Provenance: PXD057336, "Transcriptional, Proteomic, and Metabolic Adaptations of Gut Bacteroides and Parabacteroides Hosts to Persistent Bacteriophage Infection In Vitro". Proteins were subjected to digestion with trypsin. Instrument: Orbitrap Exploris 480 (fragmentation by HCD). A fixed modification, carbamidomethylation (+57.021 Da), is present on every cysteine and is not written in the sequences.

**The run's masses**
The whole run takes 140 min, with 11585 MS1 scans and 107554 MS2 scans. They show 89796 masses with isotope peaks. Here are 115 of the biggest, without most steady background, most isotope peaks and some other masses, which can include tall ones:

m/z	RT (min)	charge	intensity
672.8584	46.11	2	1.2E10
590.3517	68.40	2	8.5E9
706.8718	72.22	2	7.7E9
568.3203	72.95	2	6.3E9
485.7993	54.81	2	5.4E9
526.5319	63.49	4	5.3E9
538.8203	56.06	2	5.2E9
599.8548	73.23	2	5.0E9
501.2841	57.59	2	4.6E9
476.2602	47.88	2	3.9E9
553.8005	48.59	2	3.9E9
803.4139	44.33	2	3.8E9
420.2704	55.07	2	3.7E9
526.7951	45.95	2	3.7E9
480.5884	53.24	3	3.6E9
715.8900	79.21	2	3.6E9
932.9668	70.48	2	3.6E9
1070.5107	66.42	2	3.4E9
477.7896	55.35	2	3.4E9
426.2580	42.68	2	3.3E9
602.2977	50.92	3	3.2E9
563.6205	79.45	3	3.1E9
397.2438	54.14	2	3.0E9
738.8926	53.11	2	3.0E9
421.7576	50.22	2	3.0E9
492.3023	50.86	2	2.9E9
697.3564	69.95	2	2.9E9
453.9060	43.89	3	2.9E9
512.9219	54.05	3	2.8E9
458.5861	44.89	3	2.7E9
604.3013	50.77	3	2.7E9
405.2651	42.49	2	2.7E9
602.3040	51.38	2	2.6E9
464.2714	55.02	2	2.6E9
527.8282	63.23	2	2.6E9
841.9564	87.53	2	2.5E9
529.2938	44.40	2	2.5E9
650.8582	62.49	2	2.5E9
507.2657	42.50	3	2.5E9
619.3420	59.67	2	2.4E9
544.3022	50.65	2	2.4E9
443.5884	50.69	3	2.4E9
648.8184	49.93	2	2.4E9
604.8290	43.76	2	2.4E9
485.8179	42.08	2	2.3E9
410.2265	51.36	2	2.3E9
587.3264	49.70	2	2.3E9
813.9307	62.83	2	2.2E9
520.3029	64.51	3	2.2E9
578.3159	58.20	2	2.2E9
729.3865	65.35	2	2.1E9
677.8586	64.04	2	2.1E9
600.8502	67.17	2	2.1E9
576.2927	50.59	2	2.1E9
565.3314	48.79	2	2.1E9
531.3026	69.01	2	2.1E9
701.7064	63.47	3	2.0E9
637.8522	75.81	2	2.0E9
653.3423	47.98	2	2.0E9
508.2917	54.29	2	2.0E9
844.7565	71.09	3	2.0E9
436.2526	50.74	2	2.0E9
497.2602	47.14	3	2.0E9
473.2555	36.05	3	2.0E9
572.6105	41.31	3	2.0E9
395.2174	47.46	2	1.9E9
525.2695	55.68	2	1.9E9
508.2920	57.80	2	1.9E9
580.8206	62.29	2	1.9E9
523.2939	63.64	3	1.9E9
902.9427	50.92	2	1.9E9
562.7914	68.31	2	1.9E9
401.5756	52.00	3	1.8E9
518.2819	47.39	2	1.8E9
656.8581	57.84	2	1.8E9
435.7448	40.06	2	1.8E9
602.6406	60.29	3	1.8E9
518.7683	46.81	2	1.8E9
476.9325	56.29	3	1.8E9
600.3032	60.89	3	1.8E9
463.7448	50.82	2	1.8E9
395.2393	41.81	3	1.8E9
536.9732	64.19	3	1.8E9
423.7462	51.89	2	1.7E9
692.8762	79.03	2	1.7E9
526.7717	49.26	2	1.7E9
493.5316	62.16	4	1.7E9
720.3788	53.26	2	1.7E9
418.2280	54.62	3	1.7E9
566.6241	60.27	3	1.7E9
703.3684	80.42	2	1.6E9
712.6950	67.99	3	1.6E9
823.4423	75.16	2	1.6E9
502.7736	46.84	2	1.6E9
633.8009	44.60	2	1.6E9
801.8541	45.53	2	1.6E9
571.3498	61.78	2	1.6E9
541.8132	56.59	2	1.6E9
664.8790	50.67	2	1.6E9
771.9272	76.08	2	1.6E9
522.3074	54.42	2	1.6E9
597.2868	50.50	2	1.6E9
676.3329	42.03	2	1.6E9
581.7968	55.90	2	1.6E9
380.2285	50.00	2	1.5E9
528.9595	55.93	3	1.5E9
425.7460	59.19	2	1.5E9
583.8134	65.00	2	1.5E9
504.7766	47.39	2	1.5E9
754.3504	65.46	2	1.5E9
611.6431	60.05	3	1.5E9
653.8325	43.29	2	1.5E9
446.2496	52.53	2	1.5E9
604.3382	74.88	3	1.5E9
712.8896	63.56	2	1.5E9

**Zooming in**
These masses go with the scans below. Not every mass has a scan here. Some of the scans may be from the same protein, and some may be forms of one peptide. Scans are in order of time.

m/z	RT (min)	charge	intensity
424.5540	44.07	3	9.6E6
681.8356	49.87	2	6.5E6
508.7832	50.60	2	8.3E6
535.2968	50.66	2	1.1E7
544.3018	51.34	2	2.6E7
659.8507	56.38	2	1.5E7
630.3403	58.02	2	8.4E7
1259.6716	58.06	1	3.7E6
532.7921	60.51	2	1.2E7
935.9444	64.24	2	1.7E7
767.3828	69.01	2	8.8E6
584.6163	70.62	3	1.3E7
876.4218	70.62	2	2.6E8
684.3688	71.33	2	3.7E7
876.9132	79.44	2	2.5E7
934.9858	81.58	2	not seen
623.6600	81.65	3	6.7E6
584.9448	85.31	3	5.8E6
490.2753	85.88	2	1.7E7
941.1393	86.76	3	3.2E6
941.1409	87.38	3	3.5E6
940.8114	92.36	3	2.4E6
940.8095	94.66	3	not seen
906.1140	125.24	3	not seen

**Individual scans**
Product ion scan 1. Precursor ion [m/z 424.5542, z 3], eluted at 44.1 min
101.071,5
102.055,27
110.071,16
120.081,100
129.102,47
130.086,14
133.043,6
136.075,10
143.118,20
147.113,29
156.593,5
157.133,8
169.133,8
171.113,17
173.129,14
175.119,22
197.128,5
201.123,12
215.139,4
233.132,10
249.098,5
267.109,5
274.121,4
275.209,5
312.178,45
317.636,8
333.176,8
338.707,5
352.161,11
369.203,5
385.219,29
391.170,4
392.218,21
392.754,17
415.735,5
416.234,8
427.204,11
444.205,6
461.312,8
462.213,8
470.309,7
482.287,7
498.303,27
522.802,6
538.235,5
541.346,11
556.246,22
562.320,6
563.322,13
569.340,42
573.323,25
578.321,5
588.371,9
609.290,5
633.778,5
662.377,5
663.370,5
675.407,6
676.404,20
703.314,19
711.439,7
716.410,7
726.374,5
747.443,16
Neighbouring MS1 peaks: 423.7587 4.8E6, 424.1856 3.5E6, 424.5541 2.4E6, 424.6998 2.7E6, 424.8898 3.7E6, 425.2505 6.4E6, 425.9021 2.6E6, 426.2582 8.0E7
Possible identities:
1. RVELAFEDHR (confidence 99%)
Labelled peaks: 175.12 y1, 312.18 y2, 156.59 y2^2+, 427.20 y3, 556.25 y4, 703.31 y5, 352.16 y5^2+, 385.22 b3, 498.30 b4, 569.34 b5, 716.41 b6, 538.24 y4-18, 120.08 b2-17^2+, 470.31 a4, 541.35 a5, 102.06 imm. E, 110.07 imm. H

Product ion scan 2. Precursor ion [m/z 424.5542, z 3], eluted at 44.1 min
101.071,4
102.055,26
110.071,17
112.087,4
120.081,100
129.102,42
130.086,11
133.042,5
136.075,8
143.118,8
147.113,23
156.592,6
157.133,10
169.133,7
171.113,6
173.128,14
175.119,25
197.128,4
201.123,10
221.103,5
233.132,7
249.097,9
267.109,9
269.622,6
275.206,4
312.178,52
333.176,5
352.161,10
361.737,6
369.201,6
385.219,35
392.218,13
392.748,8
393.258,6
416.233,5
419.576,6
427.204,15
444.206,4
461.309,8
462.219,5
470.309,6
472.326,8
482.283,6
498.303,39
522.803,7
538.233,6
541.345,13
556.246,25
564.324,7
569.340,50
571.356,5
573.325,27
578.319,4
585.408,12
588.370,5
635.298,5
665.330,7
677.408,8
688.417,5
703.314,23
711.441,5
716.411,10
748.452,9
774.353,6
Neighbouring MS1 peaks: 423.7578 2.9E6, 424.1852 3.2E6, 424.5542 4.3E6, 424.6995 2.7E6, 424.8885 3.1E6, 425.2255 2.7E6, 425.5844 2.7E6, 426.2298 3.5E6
The same precursor as scan 1 and at about the same time. Recurring here: that scan's b6, y1, y2, y2^2+, y3, y4, y5 and y5^2+.
Possible identities:
1. RVELAFEDHR (confidence 99%)
Labelled peaks: 175.12 y1, 312.18 y2, 156.59 y2^2+, 427.20 y3, 556.25 y4, 703.31 y5, 352.16 y5^2+, 774.35 y6, 385.22 b3, 498.30 b4, 569.34 b5, 716.41 b6, 538.23 y4-18, 269.62 y4-18^2+, 120.08 b2-17^2+, 470.31 a4, 541.35 a5, 688.42 a6, 102.06 imm. E, 110.07 imm. H, 112.09 imm. R-17

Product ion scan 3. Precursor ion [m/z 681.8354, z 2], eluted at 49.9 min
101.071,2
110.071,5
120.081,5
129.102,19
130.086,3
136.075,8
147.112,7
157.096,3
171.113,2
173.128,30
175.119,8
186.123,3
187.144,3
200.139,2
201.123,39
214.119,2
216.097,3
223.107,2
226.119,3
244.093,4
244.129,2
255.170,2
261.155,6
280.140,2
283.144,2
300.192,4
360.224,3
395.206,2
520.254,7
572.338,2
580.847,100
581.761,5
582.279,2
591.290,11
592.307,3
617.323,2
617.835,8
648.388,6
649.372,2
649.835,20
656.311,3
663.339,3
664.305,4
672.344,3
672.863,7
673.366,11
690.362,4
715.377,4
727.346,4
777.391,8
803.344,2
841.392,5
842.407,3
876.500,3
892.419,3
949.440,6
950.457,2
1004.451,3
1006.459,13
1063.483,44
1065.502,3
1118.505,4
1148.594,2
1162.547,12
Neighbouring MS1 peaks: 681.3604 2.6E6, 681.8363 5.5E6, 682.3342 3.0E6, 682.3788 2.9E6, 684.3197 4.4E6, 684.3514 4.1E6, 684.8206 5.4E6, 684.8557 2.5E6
Possible identities:
1. SLVGGGDSVACVNK (confidence 99%)
Labelled peaks: 147.11 y1, 261.16 y2, 360.22 y3, 520.25 y4, 591.29 y5, 690.36 y6, 777.39 y7, 892.42 y8, 949.44 y9, 1006.46 y10, 1063.48 y11, 1162.55 y12, 201.12 b2, 300.19 b3, 129.10 y1-18, 130.09 y1-17, 244.13 y2-17, 173.13 a2, 157.10 int(VG), 171.11 int(VA), 186.12 int(VN-28), 214.12 int(VN)

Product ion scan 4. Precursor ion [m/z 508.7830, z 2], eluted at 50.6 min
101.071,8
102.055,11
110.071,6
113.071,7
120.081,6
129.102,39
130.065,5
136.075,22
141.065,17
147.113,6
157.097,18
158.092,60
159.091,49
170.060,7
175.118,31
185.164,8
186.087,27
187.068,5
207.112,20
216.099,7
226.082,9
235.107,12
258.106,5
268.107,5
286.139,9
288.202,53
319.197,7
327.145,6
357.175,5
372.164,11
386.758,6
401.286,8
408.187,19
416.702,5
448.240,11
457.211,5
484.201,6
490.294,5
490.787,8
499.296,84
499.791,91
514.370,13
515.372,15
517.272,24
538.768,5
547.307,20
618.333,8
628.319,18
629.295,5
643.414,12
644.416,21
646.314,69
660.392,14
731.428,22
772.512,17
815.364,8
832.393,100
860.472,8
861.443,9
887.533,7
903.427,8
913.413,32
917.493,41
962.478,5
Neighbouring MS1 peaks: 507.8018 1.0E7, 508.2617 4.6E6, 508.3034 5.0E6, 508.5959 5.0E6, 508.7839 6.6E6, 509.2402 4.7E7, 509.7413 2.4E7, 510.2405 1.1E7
Possible identities:
1. VGEAIVEATK (confidence 99%)
Labelled peaks: 147.11 y1, 319.20 y3, 448.24 y4, 547.31 y5, 660.39 y6, 731.43 y7, 860.47 y8, 917.49 y9, 157.10 b2, 286.14 b3, 357.18 b4, 129.10 a2, 102.06 imm. E

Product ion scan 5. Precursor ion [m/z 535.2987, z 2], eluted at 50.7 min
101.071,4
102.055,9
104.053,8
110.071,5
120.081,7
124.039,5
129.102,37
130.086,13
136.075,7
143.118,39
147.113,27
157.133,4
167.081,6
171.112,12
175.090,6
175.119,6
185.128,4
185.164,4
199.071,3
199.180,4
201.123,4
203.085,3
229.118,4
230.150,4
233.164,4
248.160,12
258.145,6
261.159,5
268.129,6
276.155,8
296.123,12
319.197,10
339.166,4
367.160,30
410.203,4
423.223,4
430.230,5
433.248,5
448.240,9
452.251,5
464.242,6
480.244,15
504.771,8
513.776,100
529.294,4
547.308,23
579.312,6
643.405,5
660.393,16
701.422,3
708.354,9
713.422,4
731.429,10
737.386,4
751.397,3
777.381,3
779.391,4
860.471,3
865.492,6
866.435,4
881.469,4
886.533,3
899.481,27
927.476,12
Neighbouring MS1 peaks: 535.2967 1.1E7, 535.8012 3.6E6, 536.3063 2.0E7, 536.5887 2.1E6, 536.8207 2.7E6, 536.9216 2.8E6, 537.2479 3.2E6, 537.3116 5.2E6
Relative to scan 4, the neutral mass is about 53.03 Da heavier. Shared peaks include scan 4's y1, y3, y4, y5, y6 and y7. Moved by the same mass: scan 4's b3 to 339.17 (b4 here), b4 to 410.20 (b5 here).
Possible identities:
1. AVGE(-h2o)AIVEATK (confidence 70%)
Labelled peaks: 147.11 y1, 248.16 y2, 319.20 y3, 448.24 y4, 547.31 y5, 660.39 y6, 731.43 y7, 899.48 y9, 171.11 b2, 339.17 b4, 410.20 b5, 751.40 b8, 129.10 y1-18, 130.09 y1-17, 230.15 y2-18, 430.23 y4-18, 529.29 y5-18, 713.42 y7-18, 881.47 y9-18, 143.12 a2, 268.13 int(VGE(-h2o)), 102.06 imm. E

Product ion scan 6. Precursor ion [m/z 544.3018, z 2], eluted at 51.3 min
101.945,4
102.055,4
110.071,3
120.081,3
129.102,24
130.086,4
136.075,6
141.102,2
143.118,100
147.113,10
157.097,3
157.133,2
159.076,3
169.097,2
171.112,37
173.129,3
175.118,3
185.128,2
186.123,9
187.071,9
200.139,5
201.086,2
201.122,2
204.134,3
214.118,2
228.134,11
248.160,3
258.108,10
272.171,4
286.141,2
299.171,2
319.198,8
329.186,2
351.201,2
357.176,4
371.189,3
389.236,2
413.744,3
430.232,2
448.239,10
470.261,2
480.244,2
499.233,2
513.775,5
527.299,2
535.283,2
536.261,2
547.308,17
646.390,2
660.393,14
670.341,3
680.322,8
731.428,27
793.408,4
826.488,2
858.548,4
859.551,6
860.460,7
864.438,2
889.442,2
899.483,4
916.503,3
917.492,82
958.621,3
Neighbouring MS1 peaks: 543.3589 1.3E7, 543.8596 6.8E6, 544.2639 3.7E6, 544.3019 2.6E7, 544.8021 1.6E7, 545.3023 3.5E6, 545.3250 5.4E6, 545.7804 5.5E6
Against scan 4, this peptide measures about 71.04 Da heavier. The peaks in common include scan 4's y1, y3, y4, y5, y6, y7 and y9. Moved by the same mass: that scan's b2 to 228.13 (b3 here), b3 to 357.18 (b4 here).
Possible identities:
1. AVGEAIVEATK (confidence 99%)
Labelled peaks: 147.11 y1, 248.16 y2, 319.20 y3, 448.24 y4, 547.31 y5, 660.39 y6, 731.43 y7, 917.49 y9, 171.11 b2, 228.13 b3, 357.18 b4, 129.10 y1-18, 130.09 y1-17, 430.23 y4-18, 899.48 y9-18, 143.12 a2, 200.14 a3, 157.10 int(VG), 157.13 int(AI-28), 159.08 int(GE-28), 185.13 int(AI), 187.07 int(GE), 201.09 int(EA), 258.11 int(GEA), 286.14 int(VGE), 371.19 int(GEAI), 102.06 imm. E

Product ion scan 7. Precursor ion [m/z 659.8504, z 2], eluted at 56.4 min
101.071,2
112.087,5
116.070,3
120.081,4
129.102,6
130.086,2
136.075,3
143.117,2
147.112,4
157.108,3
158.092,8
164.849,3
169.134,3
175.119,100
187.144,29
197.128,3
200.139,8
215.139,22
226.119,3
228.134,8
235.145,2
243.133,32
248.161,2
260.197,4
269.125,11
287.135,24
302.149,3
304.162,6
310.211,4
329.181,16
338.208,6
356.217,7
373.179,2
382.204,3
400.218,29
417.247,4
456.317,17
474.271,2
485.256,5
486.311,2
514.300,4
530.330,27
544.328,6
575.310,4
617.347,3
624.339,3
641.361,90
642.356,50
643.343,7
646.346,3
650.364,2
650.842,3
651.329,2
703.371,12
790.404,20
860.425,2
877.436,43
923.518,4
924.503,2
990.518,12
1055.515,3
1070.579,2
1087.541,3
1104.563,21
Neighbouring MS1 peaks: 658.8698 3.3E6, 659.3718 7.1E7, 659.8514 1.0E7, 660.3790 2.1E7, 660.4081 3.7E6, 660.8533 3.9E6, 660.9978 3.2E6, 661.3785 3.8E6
Possible identities:
1. TLNLSSGATGIER (confidence 99%)
Labelled peaks: 175.12 y1, 304.16 y2, 417.25 y3, 474.27 y4, 575.31 y5, 646.35 y6, 703.37 y7, 790.40 y8, 877.44 y9, 990.52 y10, 1104.56 y11, 215.14 b2, 329.18 b3, 157.11 y1-18, 158.09 y1-17, 287.14 y2-17, 400.22 y3-17, 1087.54 y11-17, 197.13 b2-18, 187.14 a2, 650.84 precursor-18^2+, 651.33 precursor-17^2+, 200.14 int(LN-28), 228.13 int(LN), 243.13 int(IE), 112.09 imm. R-17

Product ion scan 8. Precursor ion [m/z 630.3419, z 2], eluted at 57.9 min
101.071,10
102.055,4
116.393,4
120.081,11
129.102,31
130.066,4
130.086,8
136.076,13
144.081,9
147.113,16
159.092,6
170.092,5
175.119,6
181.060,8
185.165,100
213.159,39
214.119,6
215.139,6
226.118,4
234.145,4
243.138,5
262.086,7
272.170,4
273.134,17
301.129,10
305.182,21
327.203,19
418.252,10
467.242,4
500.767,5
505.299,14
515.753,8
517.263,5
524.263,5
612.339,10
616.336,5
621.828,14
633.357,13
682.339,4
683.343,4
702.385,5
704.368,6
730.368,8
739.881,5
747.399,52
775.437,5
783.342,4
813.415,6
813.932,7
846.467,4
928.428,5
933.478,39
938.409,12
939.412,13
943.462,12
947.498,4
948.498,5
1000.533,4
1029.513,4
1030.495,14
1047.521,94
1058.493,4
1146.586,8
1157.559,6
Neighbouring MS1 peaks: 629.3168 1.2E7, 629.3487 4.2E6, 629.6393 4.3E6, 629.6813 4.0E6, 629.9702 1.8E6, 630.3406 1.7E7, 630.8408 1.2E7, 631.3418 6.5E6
Possible identities:
1. LVNWNQSIGTK (confidence 99%)
Labelled peaks: 147.11 y1, 305.18 y3, 505.30 y5, 633.36 y6, 747.40 y7, 933.48 y8, 467.24 y8^2+, 1047.52 y9, 524.26 y9^2+, 1146.59 y10, 213.16 b2, 327.20 b3, 129.10 y1-18, 130.09 y1-17, 730.37 y7-17, 1029.51 y9-18, 1030.50 y9-17, 515.75 y9-17^2+, 185.17 a2, 621.83 precursor-17^2+, 214.12 int(VN), 273.13 int(NW-28), 301.13 int(NW), 101.07 imm. Q, 159.09 imm. W

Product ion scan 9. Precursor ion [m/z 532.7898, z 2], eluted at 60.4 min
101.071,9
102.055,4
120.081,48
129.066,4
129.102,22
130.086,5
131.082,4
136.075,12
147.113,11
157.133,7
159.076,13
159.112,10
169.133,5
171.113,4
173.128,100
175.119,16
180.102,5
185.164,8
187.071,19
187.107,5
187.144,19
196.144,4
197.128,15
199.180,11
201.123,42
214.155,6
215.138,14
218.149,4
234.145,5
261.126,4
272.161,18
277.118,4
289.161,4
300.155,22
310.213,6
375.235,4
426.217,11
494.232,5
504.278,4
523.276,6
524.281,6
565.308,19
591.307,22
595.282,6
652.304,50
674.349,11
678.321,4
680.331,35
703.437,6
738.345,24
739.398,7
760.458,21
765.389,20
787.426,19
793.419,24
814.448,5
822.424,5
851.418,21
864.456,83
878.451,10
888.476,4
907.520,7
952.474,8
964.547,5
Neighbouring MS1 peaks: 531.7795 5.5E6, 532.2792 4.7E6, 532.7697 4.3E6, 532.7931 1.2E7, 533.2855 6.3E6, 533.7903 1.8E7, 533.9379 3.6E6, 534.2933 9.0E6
Possible identities:
1. TVALDYINR (confidence 99%)
Labelled peaks: 175.12 y1, 289.16 y2, 565.31 y4, 680.33 y5, 793.42 y6, 864.46 y7, 201.12 b2, 272.16 b3, 173.13 a2, 524.28 precursor-17^2+, 136.08 imm. Y
Looks chimeric with: GELIGTGFDR [z=2] - 187.07 b2, 300.16 b3, 494.23 y4, 595.28 y5, 652.30 y6, 765.39 y7

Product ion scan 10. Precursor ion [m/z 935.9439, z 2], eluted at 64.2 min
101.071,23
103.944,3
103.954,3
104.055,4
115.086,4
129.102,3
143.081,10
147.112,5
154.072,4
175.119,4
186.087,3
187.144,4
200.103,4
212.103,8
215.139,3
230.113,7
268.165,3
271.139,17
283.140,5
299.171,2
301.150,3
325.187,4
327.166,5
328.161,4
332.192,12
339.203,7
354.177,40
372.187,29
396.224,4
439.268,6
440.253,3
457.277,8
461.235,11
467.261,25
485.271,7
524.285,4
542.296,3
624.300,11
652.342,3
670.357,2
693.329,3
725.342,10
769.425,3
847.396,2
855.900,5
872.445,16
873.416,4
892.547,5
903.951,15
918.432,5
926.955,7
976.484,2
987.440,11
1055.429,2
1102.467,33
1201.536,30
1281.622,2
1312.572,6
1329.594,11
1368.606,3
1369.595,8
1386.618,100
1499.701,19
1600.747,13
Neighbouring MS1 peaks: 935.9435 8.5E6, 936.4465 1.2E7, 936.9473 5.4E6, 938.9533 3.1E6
Possible identities:
1. AAQTIGQVDDFTYEGQK (confidence 99%)
Labelled peaks: 147.11 y1, 332.19 y3, 461.24 y4, 624.30 y5, 725.34 y6, 987.44 y8, 1102.47 y9, 1201.54 y10, 1329.59 y11, 1386.62 y12, 1499.70 y13, 1600.75 y14, 143.08 b2, 271.14 b3, 372.19 b4, 485.27 b5, 542.30 b6, 670.36 b7, 769.43 b8, 129.10 y1-18, 1312.57 y11-17, 1368.61 y12-18, 1369.60 y12-17, 855.90 y15-18^2+, 354.18 b4-18, 467.26 b5-18, 524.29 b6-18, 652.34 b7-18, 115.09 a2, 457.28 a5, 186.09 int(GQ), 187.14 int(TI-28), 200.10 int(AQ), 212.10 int(QT-18), 215.14 int(TI), 230.11 int(QT), 283.14 int(AQT-18), 299.17 int(IGQ), 301.15 int(AQT), 101.07 imm. Q

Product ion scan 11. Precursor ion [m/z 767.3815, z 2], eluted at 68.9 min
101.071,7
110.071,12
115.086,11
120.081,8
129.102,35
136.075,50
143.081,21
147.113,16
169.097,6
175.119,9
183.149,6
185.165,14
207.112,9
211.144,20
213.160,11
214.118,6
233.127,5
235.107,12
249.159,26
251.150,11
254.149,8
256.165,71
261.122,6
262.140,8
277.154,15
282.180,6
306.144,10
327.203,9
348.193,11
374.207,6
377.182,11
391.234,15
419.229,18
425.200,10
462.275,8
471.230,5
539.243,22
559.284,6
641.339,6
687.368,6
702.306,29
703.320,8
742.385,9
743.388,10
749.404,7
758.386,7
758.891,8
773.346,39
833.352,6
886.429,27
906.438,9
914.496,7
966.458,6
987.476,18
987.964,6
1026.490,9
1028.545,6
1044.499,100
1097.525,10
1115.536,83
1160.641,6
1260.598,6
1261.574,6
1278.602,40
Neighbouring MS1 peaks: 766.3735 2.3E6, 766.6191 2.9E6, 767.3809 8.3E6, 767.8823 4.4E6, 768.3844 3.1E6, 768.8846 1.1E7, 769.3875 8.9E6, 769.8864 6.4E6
Possible identities:
1. AALYAGTLAYNYDK (confidence 99%)
Labelled peaks: 147.11 y1, 262.14 y2, 425.20 y3, 539.24 y4, 702.31 y5, 773.35 y6, 886.43 y7, 987.48 y8, 1044.50 y9, 1115.54 y10, 1278.60 y11, 143.08 b2, 256.17 b3, 419.23 b4, 129.10 y1-18, 1026.49 y9-18, 1097.53 y10-18, 1260.60 y11-18, 1261.57 y11-17, 115.09 a2, 391.23 a4, 207.11 int(YA-28), 235.11 int(YA), 249.16 int(LY-28), 277.15 int(LY), 348.19 int(ALY), 136.08 imm. Y

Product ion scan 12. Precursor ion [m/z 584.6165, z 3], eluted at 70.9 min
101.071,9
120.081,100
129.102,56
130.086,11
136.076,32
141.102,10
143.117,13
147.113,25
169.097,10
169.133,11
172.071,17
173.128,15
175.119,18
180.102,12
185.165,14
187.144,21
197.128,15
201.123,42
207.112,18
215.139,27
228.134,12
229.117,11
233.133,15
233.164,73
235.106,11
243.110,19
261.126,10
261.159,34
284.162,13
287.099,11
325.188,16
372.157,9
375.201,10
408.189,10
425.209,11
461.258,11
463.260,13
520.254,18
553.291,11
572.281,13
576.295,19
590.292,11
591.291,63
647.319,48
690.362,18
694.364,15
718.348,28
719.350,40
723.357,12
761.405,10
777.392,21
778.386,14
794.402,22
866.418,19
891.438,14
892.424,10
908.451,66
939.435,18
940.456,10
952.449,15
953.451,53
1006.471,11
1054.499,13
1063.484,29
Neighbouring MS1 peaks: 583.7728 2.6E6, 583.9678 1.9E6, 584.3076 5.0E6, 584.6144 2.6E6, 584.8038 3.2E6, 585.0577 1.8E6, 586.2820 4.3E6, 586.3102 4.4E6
Relative to scan 3, the neutral mass is about 389.17 Da heavier. Recurring here: scan 3's y2, y4, y5, y6, y7, y8, y10 and y11. Shifted by that mass: scan 3's b2 to 590.29 (b6 here).
Possible identities:
1. NGAFSLVGGGDSVACVNK (confidence 99%)
Labelled peaks: 147.11 y1, 261.16 y2, 520.25 y4, 591.29 y5, 690.36 y6, 777.39 y7, 892.42 y8, 1006.47 y10, 1063.48 y11, 172.07 b2, 243.11 b3, 590.29 b6, 129.10 y1-18, 130.09 y1-17, 572.28 b6-18, 287.10 int(GGGD), 120.08 imm. F

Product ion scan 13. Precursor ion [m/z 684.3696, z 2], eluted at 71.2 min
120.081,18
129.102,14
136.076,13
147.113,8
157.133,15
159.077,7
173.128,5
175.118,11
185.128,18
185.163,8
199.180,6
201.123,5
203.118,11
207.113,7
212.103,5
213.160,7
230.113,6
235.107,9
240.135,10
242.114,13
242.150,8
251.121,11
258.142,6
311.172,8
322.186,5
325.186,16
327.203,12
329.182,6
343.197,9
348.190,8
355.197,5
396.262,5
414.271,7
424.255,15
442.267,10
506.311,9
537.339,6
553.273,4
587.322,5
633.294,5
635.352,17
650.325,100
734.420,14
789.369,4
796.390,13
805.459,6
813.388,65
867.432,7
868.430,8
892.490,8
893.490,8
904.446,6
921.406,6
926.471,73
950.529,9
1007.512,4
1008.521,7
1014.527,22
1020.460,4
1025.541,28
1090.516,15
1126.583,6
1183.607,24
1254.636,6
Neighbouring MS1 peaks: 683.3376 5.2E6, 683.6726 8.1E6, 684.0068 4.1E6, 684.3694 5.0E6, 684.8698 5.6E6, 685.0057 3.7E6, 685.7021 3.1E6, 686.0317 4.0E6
Possible identities:
1. LAGTVLYPGSSFR (confidence 99%)
Labelled peaks: 175.12 y1, 322.19 y2, 553.27 y5, 650.33 y6, 813.39 y7, 926.47 y8, 1025.54 y9, 1126.58 y10, 1183.61 y11, 1254.64 y12, 185.13 b2, 242.15 b3, 343.20 b4, 442.27 b5, 633.29 y6-17, 1008.52 y9-17, 325.19 b4-18, 424.26 b5-18, 537.34 b6-18, 157.13 a2, 414.27 a5, 159.08 int(GT), 173.13 int(TV-28), 185.16 int(VL-28), 201.12 int(TV), 207.11 int(SF-28), 213.16 int(VL), 235.11 int(SF), 240.14 int(GTV-18), 242.11 int(PGS), 258.14 int(GTV), 329.18 int(AGTV), 120.08 imm. F, 136.08 imm. Y
Looks chimeric with: AASSHTGAIASSDSAVEALFR [z=3] - 230.11 b3, 506.31 y4, 635.35 y5, 734.42 y6, 796.39 b9, 805.46 y7, 867.43 b10, 892.49 y8, 1007.51 y9

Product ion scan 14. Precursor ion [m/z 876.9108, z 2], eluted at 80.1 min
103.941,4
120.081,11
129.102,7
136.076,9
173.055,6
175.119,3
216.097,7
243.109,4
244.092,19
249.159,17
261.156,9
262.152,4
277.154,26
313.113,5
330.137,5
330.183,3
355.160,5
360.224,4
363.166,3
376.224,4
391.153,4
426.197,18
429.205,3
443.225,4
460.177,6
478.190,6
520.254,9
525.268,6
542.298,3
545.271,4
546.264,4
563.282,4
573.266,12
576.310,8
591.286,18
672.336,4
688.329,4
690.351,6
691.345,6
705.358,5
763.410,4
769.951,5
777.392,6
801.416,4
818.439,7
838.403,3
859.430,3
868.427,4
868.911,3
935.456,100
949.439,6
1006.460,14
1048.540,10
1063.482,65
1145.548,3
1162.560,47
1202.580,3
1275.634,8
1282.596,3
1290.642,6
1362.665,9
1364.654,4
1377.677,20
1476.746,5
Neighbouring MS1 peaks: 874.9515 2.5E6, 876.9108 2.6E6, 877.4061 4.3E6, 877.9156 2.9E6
Compared with scan 12, this peptide measures about 0.98 Da heavier. The peaks in common include that scan's y2, y4, y7 and y10. Shifted by that mass: that scan's b2 to 173.06, b3 to 244.09.
Possible identities:
1. N(deam)GAFSLVGGGDSVACVNK (confidence 98%)
Labelled peaks: 261.16 y2, 360.22 y3, 520.25 y4, 777.39 y7, 949.44 y9, 1006.46 y10, 1275.63 y13, 1362.67 y14, 173.06 b2, 244.09 b3, 478.19 b5, 690.35 b7, 129.10 y1-18, 460.18 b5-18, 573.27 b6-18, 672.34 b7-18, 216.10 a3, 363.17 int(GAFS), 120.08 imm. F

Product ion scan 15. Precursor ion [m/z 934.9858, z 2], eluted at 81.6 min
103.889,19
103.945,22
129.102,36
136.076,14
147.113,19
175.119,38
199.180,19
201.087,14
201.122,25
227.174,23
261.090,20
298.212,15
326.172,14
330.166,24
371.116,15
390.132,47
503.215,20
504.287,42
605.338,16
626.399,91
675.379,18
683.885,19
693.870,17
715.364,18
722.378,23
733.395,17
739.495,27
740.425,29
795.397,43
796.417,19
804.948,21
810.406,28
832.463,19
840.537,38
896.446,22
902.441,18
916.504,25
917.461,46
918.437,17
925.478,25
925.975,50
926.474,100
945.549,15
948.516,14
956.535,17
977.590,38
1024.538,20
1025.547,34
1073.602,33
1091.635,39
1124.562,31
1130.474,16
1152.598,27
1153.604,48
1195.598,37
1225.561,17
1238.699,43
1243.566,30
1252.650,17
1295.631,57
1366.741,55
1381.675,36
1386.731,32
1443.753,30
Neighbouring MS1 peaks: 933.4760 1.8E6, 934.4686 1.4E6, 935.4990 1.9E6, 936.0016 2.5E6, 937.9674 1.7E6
Possible identities:
1. MEEIQFNHTLPIQLR (confidence 99%)
Labelled peaks: 175.12 y1, 626.40 y5, 739.50 y6, 840.54 y7, 977.59 y8, 1091.64 y9, 1238.70 y10, 1366.74 y11, 683.89 y11^2+, 740.43 y12^2+, 804.95 y13^2+, 261.09 b2, 390.13 b3, 503.22 b4, 1130.47 b9, 1243.57 b10, 1073.60 y9-18, 675.38 y11-17^2+, 1225.56 b10-18, 925.98 precursor-18^2+, 926.47 precursor-17^2+
Looks chimeric with: LLAEGPSEGALVQTPIM(ox)K [z=2] - 147.11 y1, 227.17 b2, 298.21 b3, 504.29 y4, 733.40 y6, 832.46 y7, 945.55 y8, 1386.73 y13, 1443.75 y14

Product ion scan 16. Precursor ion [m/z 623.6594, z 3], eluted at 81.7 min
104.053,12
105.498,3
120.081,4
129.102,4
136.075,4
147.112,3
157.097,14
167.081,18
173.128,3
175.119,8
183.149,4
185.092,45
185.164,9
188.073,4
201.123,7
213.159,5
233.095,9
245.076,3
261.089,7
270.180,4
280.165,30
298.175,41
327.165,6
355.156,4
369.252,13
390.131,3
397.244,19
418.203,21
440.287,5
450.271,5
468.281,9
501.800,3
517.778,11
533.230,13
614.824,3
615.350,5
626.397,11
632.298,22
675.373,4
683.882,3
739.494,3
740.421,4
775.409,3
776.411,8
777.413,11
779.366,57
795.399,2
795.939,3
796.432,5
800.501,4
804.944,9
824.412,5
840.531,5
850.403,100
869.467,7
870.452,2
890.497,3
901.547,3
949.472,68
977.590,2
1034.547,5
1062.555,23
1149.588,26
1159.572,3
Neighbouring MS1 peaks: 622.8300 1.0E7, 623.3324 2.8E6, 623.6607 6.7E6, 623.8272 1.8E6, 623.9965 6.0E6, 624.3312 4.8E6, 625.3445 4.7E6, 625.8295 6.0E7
The same neutral mass as scan 15, in a different charge state and at about the same time. Recurring here: that scan's b3, y1, y5, y7, y8, y11^2+, y12^2+ and y13^2+.
Possible identities:
1. MEEIQFNHTLPIQLR (confidence 90%)
Labelled peaks: 175.12 y1, 626.40 y5, 840.53 y7, 977.59 y8, 683.88 y11^2+, 740.42 y12^2+, 804.94 y13^2+, 869.47 y14^2+, 261.09 b2, 390.13 b3, 675.37 y11-17^2+, 795.94 y13-18^2+, 796.43 y13-17^2+, 233.10 a2, 104.05 imm. M, 120.08 imm. F

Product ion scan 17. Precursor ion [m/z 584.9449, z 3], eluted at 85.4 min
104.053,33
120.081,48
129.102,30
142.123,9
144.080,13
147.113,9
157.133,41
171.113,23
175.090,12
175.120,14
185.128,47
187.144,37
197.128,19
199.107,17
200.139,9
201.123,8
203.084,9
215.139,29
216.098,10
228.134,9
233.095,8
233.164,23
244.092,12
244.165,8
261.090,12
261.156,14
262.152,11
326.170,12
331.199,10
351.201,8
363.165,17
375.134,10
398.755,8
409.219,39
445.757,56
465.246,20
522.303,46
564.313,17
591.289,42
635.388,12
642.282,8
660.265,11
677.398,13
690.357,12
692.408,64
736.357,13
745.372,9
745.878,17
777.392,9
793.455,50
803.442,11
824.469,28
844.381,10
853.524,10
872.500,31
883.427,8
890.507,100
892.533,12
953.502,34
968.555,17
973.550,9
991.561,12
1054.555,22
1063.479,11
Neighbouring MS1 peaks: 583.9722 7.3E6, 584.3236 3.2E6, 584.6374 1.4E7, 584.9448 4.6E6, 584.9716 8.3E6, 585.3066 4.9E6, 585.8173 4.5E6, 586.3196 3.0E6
The same neutral mass as scan 14, at another charge, but 5 min later. Recurring here: that scan's b3, b7, y2 and y7.
Possible identities:
1. N(deam)GAFSLVGGGDSVACVNK (confidence 85%)
Labelled peaks: 147.11 y1, 261.16 y2, 777.39 y7, 244.09 b3, 591.29 b6, 690.36 b7, 1063.48 b12, 129.10 y1-18, 844.38 b10-17, 216.10 a3, 120.08 imm. F

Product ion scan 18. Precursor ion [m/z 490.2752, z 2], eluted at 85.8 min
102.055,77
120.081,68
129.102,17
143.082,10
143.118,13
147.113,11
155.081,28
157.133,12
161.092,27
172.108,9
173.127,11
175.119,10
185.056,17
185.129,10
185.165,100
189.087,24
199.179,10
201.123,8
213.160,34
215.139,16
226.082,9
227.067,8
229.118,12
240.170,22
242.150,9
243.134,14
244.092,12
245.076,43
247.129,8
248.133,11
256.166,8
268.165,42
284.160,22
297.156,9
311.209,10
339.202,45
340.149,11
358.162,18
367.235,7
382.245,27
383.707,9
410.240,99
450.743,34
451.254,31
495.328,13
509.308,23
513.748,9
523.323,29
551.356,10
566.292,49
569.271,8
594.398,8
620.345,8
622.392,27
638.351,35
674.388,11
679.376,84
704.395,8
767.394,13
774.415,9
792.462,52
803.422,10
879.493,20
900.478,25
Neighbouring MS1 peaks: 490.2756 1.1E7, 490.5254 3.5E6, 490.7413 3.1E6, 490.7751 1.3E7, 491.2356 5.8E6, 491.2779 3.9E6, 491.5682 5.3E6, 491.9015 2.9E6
Possible identities:
1. VLPGIAAIN(-nh3)E (confidence 70%)
Labelled peaks: 245.08 y2, 358.16 y3, 767.39 y8, 213.16 b2, 367.24 b4, 551.36 b6, 622.39 b7, 227.07 y2-18, 340.15 y3-18, 185.17 a2, 594.40 a7, 102.06 imm. E

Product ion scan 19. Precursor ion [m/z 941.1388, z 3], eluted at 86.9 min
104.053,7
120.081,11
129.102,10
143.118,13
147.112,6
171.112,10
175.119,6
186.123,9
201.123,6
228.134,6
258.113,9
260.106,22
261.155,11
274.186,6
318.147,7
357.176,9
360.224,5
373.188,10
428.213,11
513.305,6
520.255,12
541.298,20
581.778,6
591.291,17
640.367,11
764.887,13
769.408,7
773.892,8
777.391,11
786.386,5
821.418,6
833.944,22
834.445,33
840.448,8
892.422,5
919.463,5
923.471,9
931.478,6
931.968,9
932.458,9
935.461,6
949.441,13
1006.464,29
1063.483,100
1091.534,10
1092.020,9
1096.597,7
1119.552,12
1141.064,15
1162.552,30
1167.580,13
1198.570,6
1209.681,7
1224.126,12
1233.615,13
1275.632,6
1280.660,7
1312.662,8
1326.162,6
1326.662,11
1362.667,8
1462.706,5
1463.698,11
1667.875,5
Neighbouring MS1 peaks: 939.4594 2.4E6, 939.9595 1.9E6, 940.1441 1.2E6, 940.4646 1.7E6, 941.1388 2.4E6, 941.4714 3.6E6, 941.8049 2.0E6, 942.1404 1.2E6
Compared with scan 17, this peptide measures about 1068.58 Da heavier. The peaks in common include scan 17's y1, y2 and y7. Shifted by that mass: that scan's b3 to 1312.66 (b14 here).
Possible identities:
1. AVGEAIVEATKN(deam)GAFSLVGGGDSVACVNK (confidence 90%)
Labelled peaks: 147.11 y1, 261.16 y2, 360.22 y3, 520.26 y4, 591.29 y5, 777.39 y7, 892.42 y8, 949.44 y9, 1006.46 y10, 1063.48 y11, 1162.55 y12, 581.78 y12^2+, 1275.63 y13, 1362.67 y14, 1091.53 y22^2+, 1141.06 y23^2+, 1326.16 y27^2+, 171.11 b2, 228.13 b3, 357.18 b4, 428.21 b5, 541.30 b6, 640.37 b7, 769.41 b8, 840.45 b9, 1312.66 b14, 773.89 b16^2+, 129.10 y1-18, 932.46 y19-17^2+, 1224.13 y25-18^2+, 1167.58 b12-17, 764.89 b16-18^2+, 821.42 b17-18^2+, 143.12 a2, 513.31 a6, 935.46 precursor-17^3+, 201.12 int(SL), 260.11 int(CV), 120.08 imm. F, 1326.66 y27^2+ isotope

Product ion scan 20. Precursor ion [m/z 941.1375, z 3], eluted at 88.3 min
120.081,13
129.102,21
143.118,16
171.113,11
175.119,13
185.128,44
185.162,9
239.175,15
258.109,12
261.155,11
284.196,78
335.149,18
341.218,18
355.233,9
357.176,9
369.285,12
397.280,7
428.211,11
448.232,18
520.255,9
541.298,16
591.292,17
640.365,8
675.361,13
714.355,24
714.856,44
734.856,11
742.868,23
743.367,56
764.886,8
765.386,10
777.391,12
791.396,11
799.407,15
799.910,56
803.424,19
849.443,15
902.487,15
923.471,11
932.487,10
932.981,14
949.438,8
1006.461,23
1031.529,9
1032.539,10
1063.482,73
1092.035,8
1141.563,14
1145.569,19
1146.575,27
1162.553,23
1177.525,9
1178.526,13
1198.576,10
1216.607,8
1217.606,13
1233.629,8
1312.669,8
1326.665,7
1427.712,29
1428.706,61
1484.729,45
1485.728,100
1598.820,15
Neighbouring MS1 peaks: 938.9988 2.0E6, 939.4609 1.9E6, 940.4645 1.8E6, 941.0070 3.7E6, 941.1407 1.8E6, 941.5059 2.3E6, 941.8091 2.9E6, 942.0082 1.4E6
The same precursor as scan 19. The peaks in common include that scan's y2, y4, y5, y7, y9, y10, y11 and y12.
Possible identities:
1. AVGEAIVEATKN(deam)GAFSLVGGGDSVACVNK (confidence 90%)
Labelled peaks: 261.16 y2, 520.26 y4, 591.29 y5, 777.39 y7, 949.44 y9, 1006.46 y10, 1063.48 y11, 1162.55 y12, 171.11 b2, 357.18 b4, 428.21 b5, 541.30 b6, 640.37 b7, 1312.67 b14, 129.10 y1-18, 764.89 b16-18^2+, 143.12 a2, 258.11 int(GEA), 284.20 int(AIV), 120.08 imm. F, 765.39 b16-18^2+ isotope

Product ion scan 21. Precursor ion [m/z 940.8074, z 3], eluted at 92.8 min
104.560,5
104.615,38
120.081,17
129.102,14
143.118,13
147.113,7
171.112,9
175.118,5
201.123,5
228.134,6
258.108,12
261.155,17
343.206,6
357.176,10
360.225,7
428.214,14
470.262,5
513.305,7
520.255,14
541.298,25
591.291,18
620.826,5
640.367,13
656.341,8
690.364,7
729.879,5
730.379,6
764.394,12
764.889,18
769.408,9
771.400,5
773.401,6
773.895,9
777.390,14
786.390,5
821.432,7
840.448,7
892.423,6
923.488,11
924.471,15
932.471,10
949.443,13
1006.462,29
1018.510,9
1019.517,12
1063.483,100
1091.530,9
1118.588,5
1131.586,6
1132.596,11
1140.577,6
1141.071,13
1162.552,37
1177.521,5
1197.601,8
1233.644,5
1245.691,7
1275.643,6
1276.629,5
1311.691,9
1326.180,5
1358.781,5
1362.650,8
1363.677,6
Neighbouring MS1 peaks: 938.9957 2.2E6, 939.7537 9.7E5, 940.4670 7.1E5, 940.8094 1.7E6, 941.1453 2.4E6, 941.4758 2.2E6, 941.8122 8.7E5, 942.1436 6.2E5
Compared with scan 20, the neutral mass is about 0.99 Da lighter. Recurring here: scan 20's y2, y4, y5, y7, y9, y10, y11 and y12. Shifted by that mass: scan 20's b14 to 1311.69.
Possible identities:
1. AVGEAIVEATKNGAFSLVGGGDSVACVNK (confidence 99%)
Labelled peaks: 147.11 y1, 261.16 y2, 360.23 y3, 520.26 y4, 591.29 y5, 690.36 y6, 777.39 y7, 892.42 y8, 949.44 y9, 1006.46 y10, 1063.48 y11, 1162.55 y12, 1275.64 y13, 1362.65 y14, 1140.58 y23^2+, 171.11 b2, 228.13 b3, 357.18 b4, 428.21 b5, 541.30 b6, 640.37 b7, 769.41 b8, 840.45 b9, 620.83 b13^2+, 1311.69 b14, 656.34 b14^2+, 729.88 b15^2+, 773.40 b16^2+, 129.10 y1-18, 923.49 b10-18, 764.39 b16-18^2+, 764.89 b16-17^2+, 821.43 b17-17^2+, 143.12 a2, 513.31 a6, 201.12 int(SL), 258.11 int(GEA), 120.08 imm. F, 730.38 b15^2+ isotope, 1141.07 y23^2+ isotope

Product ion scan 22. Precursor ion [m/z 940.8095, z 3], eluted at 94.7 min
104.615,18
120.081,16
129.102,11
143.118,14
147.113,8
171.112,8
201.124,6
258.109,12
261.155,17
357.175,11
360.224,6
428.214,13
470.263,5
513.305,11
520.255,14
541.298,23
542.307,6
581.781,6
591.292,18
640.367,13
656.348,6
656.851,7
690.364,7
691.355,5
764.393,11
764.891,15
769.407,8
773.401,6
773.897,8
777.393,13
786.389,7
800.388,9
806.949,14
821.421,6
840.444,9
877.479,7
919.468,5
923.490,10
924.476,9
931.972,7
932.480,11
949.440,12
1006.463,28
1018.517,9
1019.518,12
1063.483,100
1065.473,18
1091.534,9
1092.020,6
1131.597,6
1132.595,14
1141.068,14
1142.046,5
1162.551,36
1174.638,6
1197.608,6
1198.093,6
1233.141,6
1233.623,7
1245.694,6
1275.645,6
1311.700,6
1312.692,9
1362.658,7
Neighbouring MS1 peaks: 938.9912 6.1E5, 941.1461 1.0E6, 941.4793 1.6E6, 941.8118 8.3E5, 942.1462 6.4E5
Same precursor as scan 21, but 2 min later. Shared peaks include that scan's y6, y7, y9, y10, y11, y12, y13 and y14.
Possible identities:
1. AVGEAIVEATKNGAFSLVGGGDSVACVNK (confidence 99%)
Labelled peaks: 147.11 y1, 261.16 y2, 360.22 y3, 520.26 y4, 591.29 y5, 690.36 y6, 777.39 y7, 949.44 y9, 1006.46 y10, 1063.48 y11, 1162.55 y12, 581.78 y12^2+, 1275.65 y13, 1362.66 y14, 171.11 b2, 357.18 b4, 428.21 b5, 541.30 b6, 640.37 b7, 769.41 b8, 840.44 b9, 1311.70 b14, 656.35 b14^2+, 773.40 b16^2+, 129.10 y1-18, 923.49 b10-18, 764.39 b16-18^2+, 764.89 b16-17^2+, 821.42 b17-17^2+, 143.12 a2, 513.31 a6, 201.12 int(SL), 258.11 int(GEA), 120.08 imm. F, 656.85 b14^2+ isotope, 773.90 b16^2+ isotope

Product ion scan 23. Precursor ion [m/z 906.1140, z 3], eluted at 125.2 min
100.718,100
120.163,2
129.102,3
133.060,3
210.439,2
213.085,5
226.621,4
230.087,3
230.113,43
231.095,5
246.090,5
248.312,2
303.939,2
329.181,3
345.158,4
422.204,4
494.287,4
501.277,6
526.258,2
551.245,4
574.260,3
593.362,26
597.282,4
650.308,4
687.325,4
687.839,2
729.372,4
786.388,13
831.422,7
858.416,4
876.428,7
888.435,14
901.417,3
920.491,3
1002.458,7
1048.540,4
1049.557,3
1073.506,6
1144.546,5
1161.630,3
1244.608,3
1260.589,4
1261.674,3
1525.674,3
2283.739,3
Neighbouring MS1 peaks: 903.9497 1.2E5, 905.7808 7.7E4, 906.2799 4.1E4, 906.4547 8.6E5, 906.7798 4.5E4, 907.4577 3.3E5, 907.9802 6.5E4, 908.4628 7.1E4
Possible identities: unidentified
Several fragments fit a peptide of similar m/z: NMVTGAAQMDGAIIVVAATDGPMPQTR [z=3] - 246.09 b2, 345.16 b3, 501.28 y4, 729.37 y6, 786.39 y7, 901.42 y8, 1073.51 y10, 1144.55 y11

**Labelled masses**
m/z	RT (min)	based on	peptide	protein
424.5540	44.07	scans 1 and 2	RVELAFEDHR	RagB/SusD family nutrient uptake outer membrane protein (A0AB37M7N8)
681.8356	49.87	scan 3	SLVGGGDSVACVNK	pgk
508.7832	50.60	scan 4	VGEAIVEATK	pgk
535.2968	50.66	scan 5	AVGE(-h2o)AIVEATK (uncertain)	pgk, if the peptide is right
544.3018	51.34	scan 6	AVGEAIVEATK	pgk
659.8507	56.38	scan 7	TLNLSSGATGIER	RagB/SusD family nutrient uptake outer membrane protein (A0AB37M7N8)
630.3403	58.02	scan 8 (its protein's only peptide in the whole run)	LVNWNQSIGTK	DUF3332 domain-containing protein (A0A139KN33) (rests on one peptide)
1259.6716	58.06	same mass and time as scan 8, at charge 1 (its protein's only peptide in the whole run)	LVNWNQSIGTK	DUF3332 domain-containing protein (A0A139KN33) (rests on one peptide)
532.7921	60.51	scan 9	TVALDYINR	RagB/SusD family nutrient uptake outer membrane protein (A0AB37M7N8)
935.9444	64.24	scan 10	AAQTIGQVDDFTYEGQK	RagB/SusD family nutrient uptake outer membrane protein (A0AB37M7N8)
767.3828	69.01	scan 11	AALYAGTLAYNYDK	RagB/SusD family nutrient uptake outer membrane protein (A0AB37M7N8)
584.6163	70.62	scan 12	NGAFSLVGGGDSVACVNK	pgk
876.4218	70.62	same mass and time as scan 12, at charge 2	NGAFSLVGGGDSVACVNK	pgk
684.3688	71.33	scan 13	LAGTVLYPGSSFR	RagB/SusD family nutrient uptake outer membrane protein (A0AB37M7N8)
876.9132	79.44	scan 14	N(deam)GAFSLVGGGDSVACVNK	pgk
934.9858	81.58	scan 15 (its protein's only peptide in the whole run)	MEEIQFNHTLPIQLR	Acyl-CoA thioesterase (A0A412YDR9) (rests on one peptide)
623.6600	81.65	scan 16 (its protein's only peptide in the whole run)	MEEIQFNHTLPIQLR	Acyl-CoA thioesterase (A0A412YDR9) (rests on one peptide)
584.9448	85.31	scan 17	N(deam)GAFSLVGGGDSVACVNK	pgk
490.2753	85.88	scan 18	VLPGIAAIN(-nh3)E (uncertain)	pgk, if the peptide is right
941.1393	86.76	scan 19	AVGEAIVEATKN(deam)GAFSLVGGGDSVACVNK	pgk
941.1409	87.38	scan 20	AVGEAIVEATKN(deam)GAFSLVGGGDSVACVNK	pgk
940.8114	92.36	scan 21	AVGEAIVEATKNGAFSLVGGGDSVACVNK	pgk
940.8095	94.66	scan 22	AVGEAIVEATKNGAFSLVGGGDSVACVNK	pgk
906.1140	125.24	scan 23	no label	-

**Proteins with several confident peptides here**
- Scans 1, 2, 7, 9, 10, 11 and 13: 6 peptides of RagB/SusD family nutrient uptake outer membrane protein (DWZ32_19880, A0AB37M7N8, Bacteroides intestinalis). These scans cover residues 212-225, 230-242, 386-398, 420-436, 516-524 and 551-560 of its 646 residues.
- Scans 3, 4, 6, 12, 14, 17, 19, 20, 21 and 22: 5 peptides of Phosphoglycerate kinase (pgk, A0A3E4KSP8, Bacteroides intestinalis). These scans cover residues 357-385 of its 419 residues. Scans 5 and 18 may belong here too.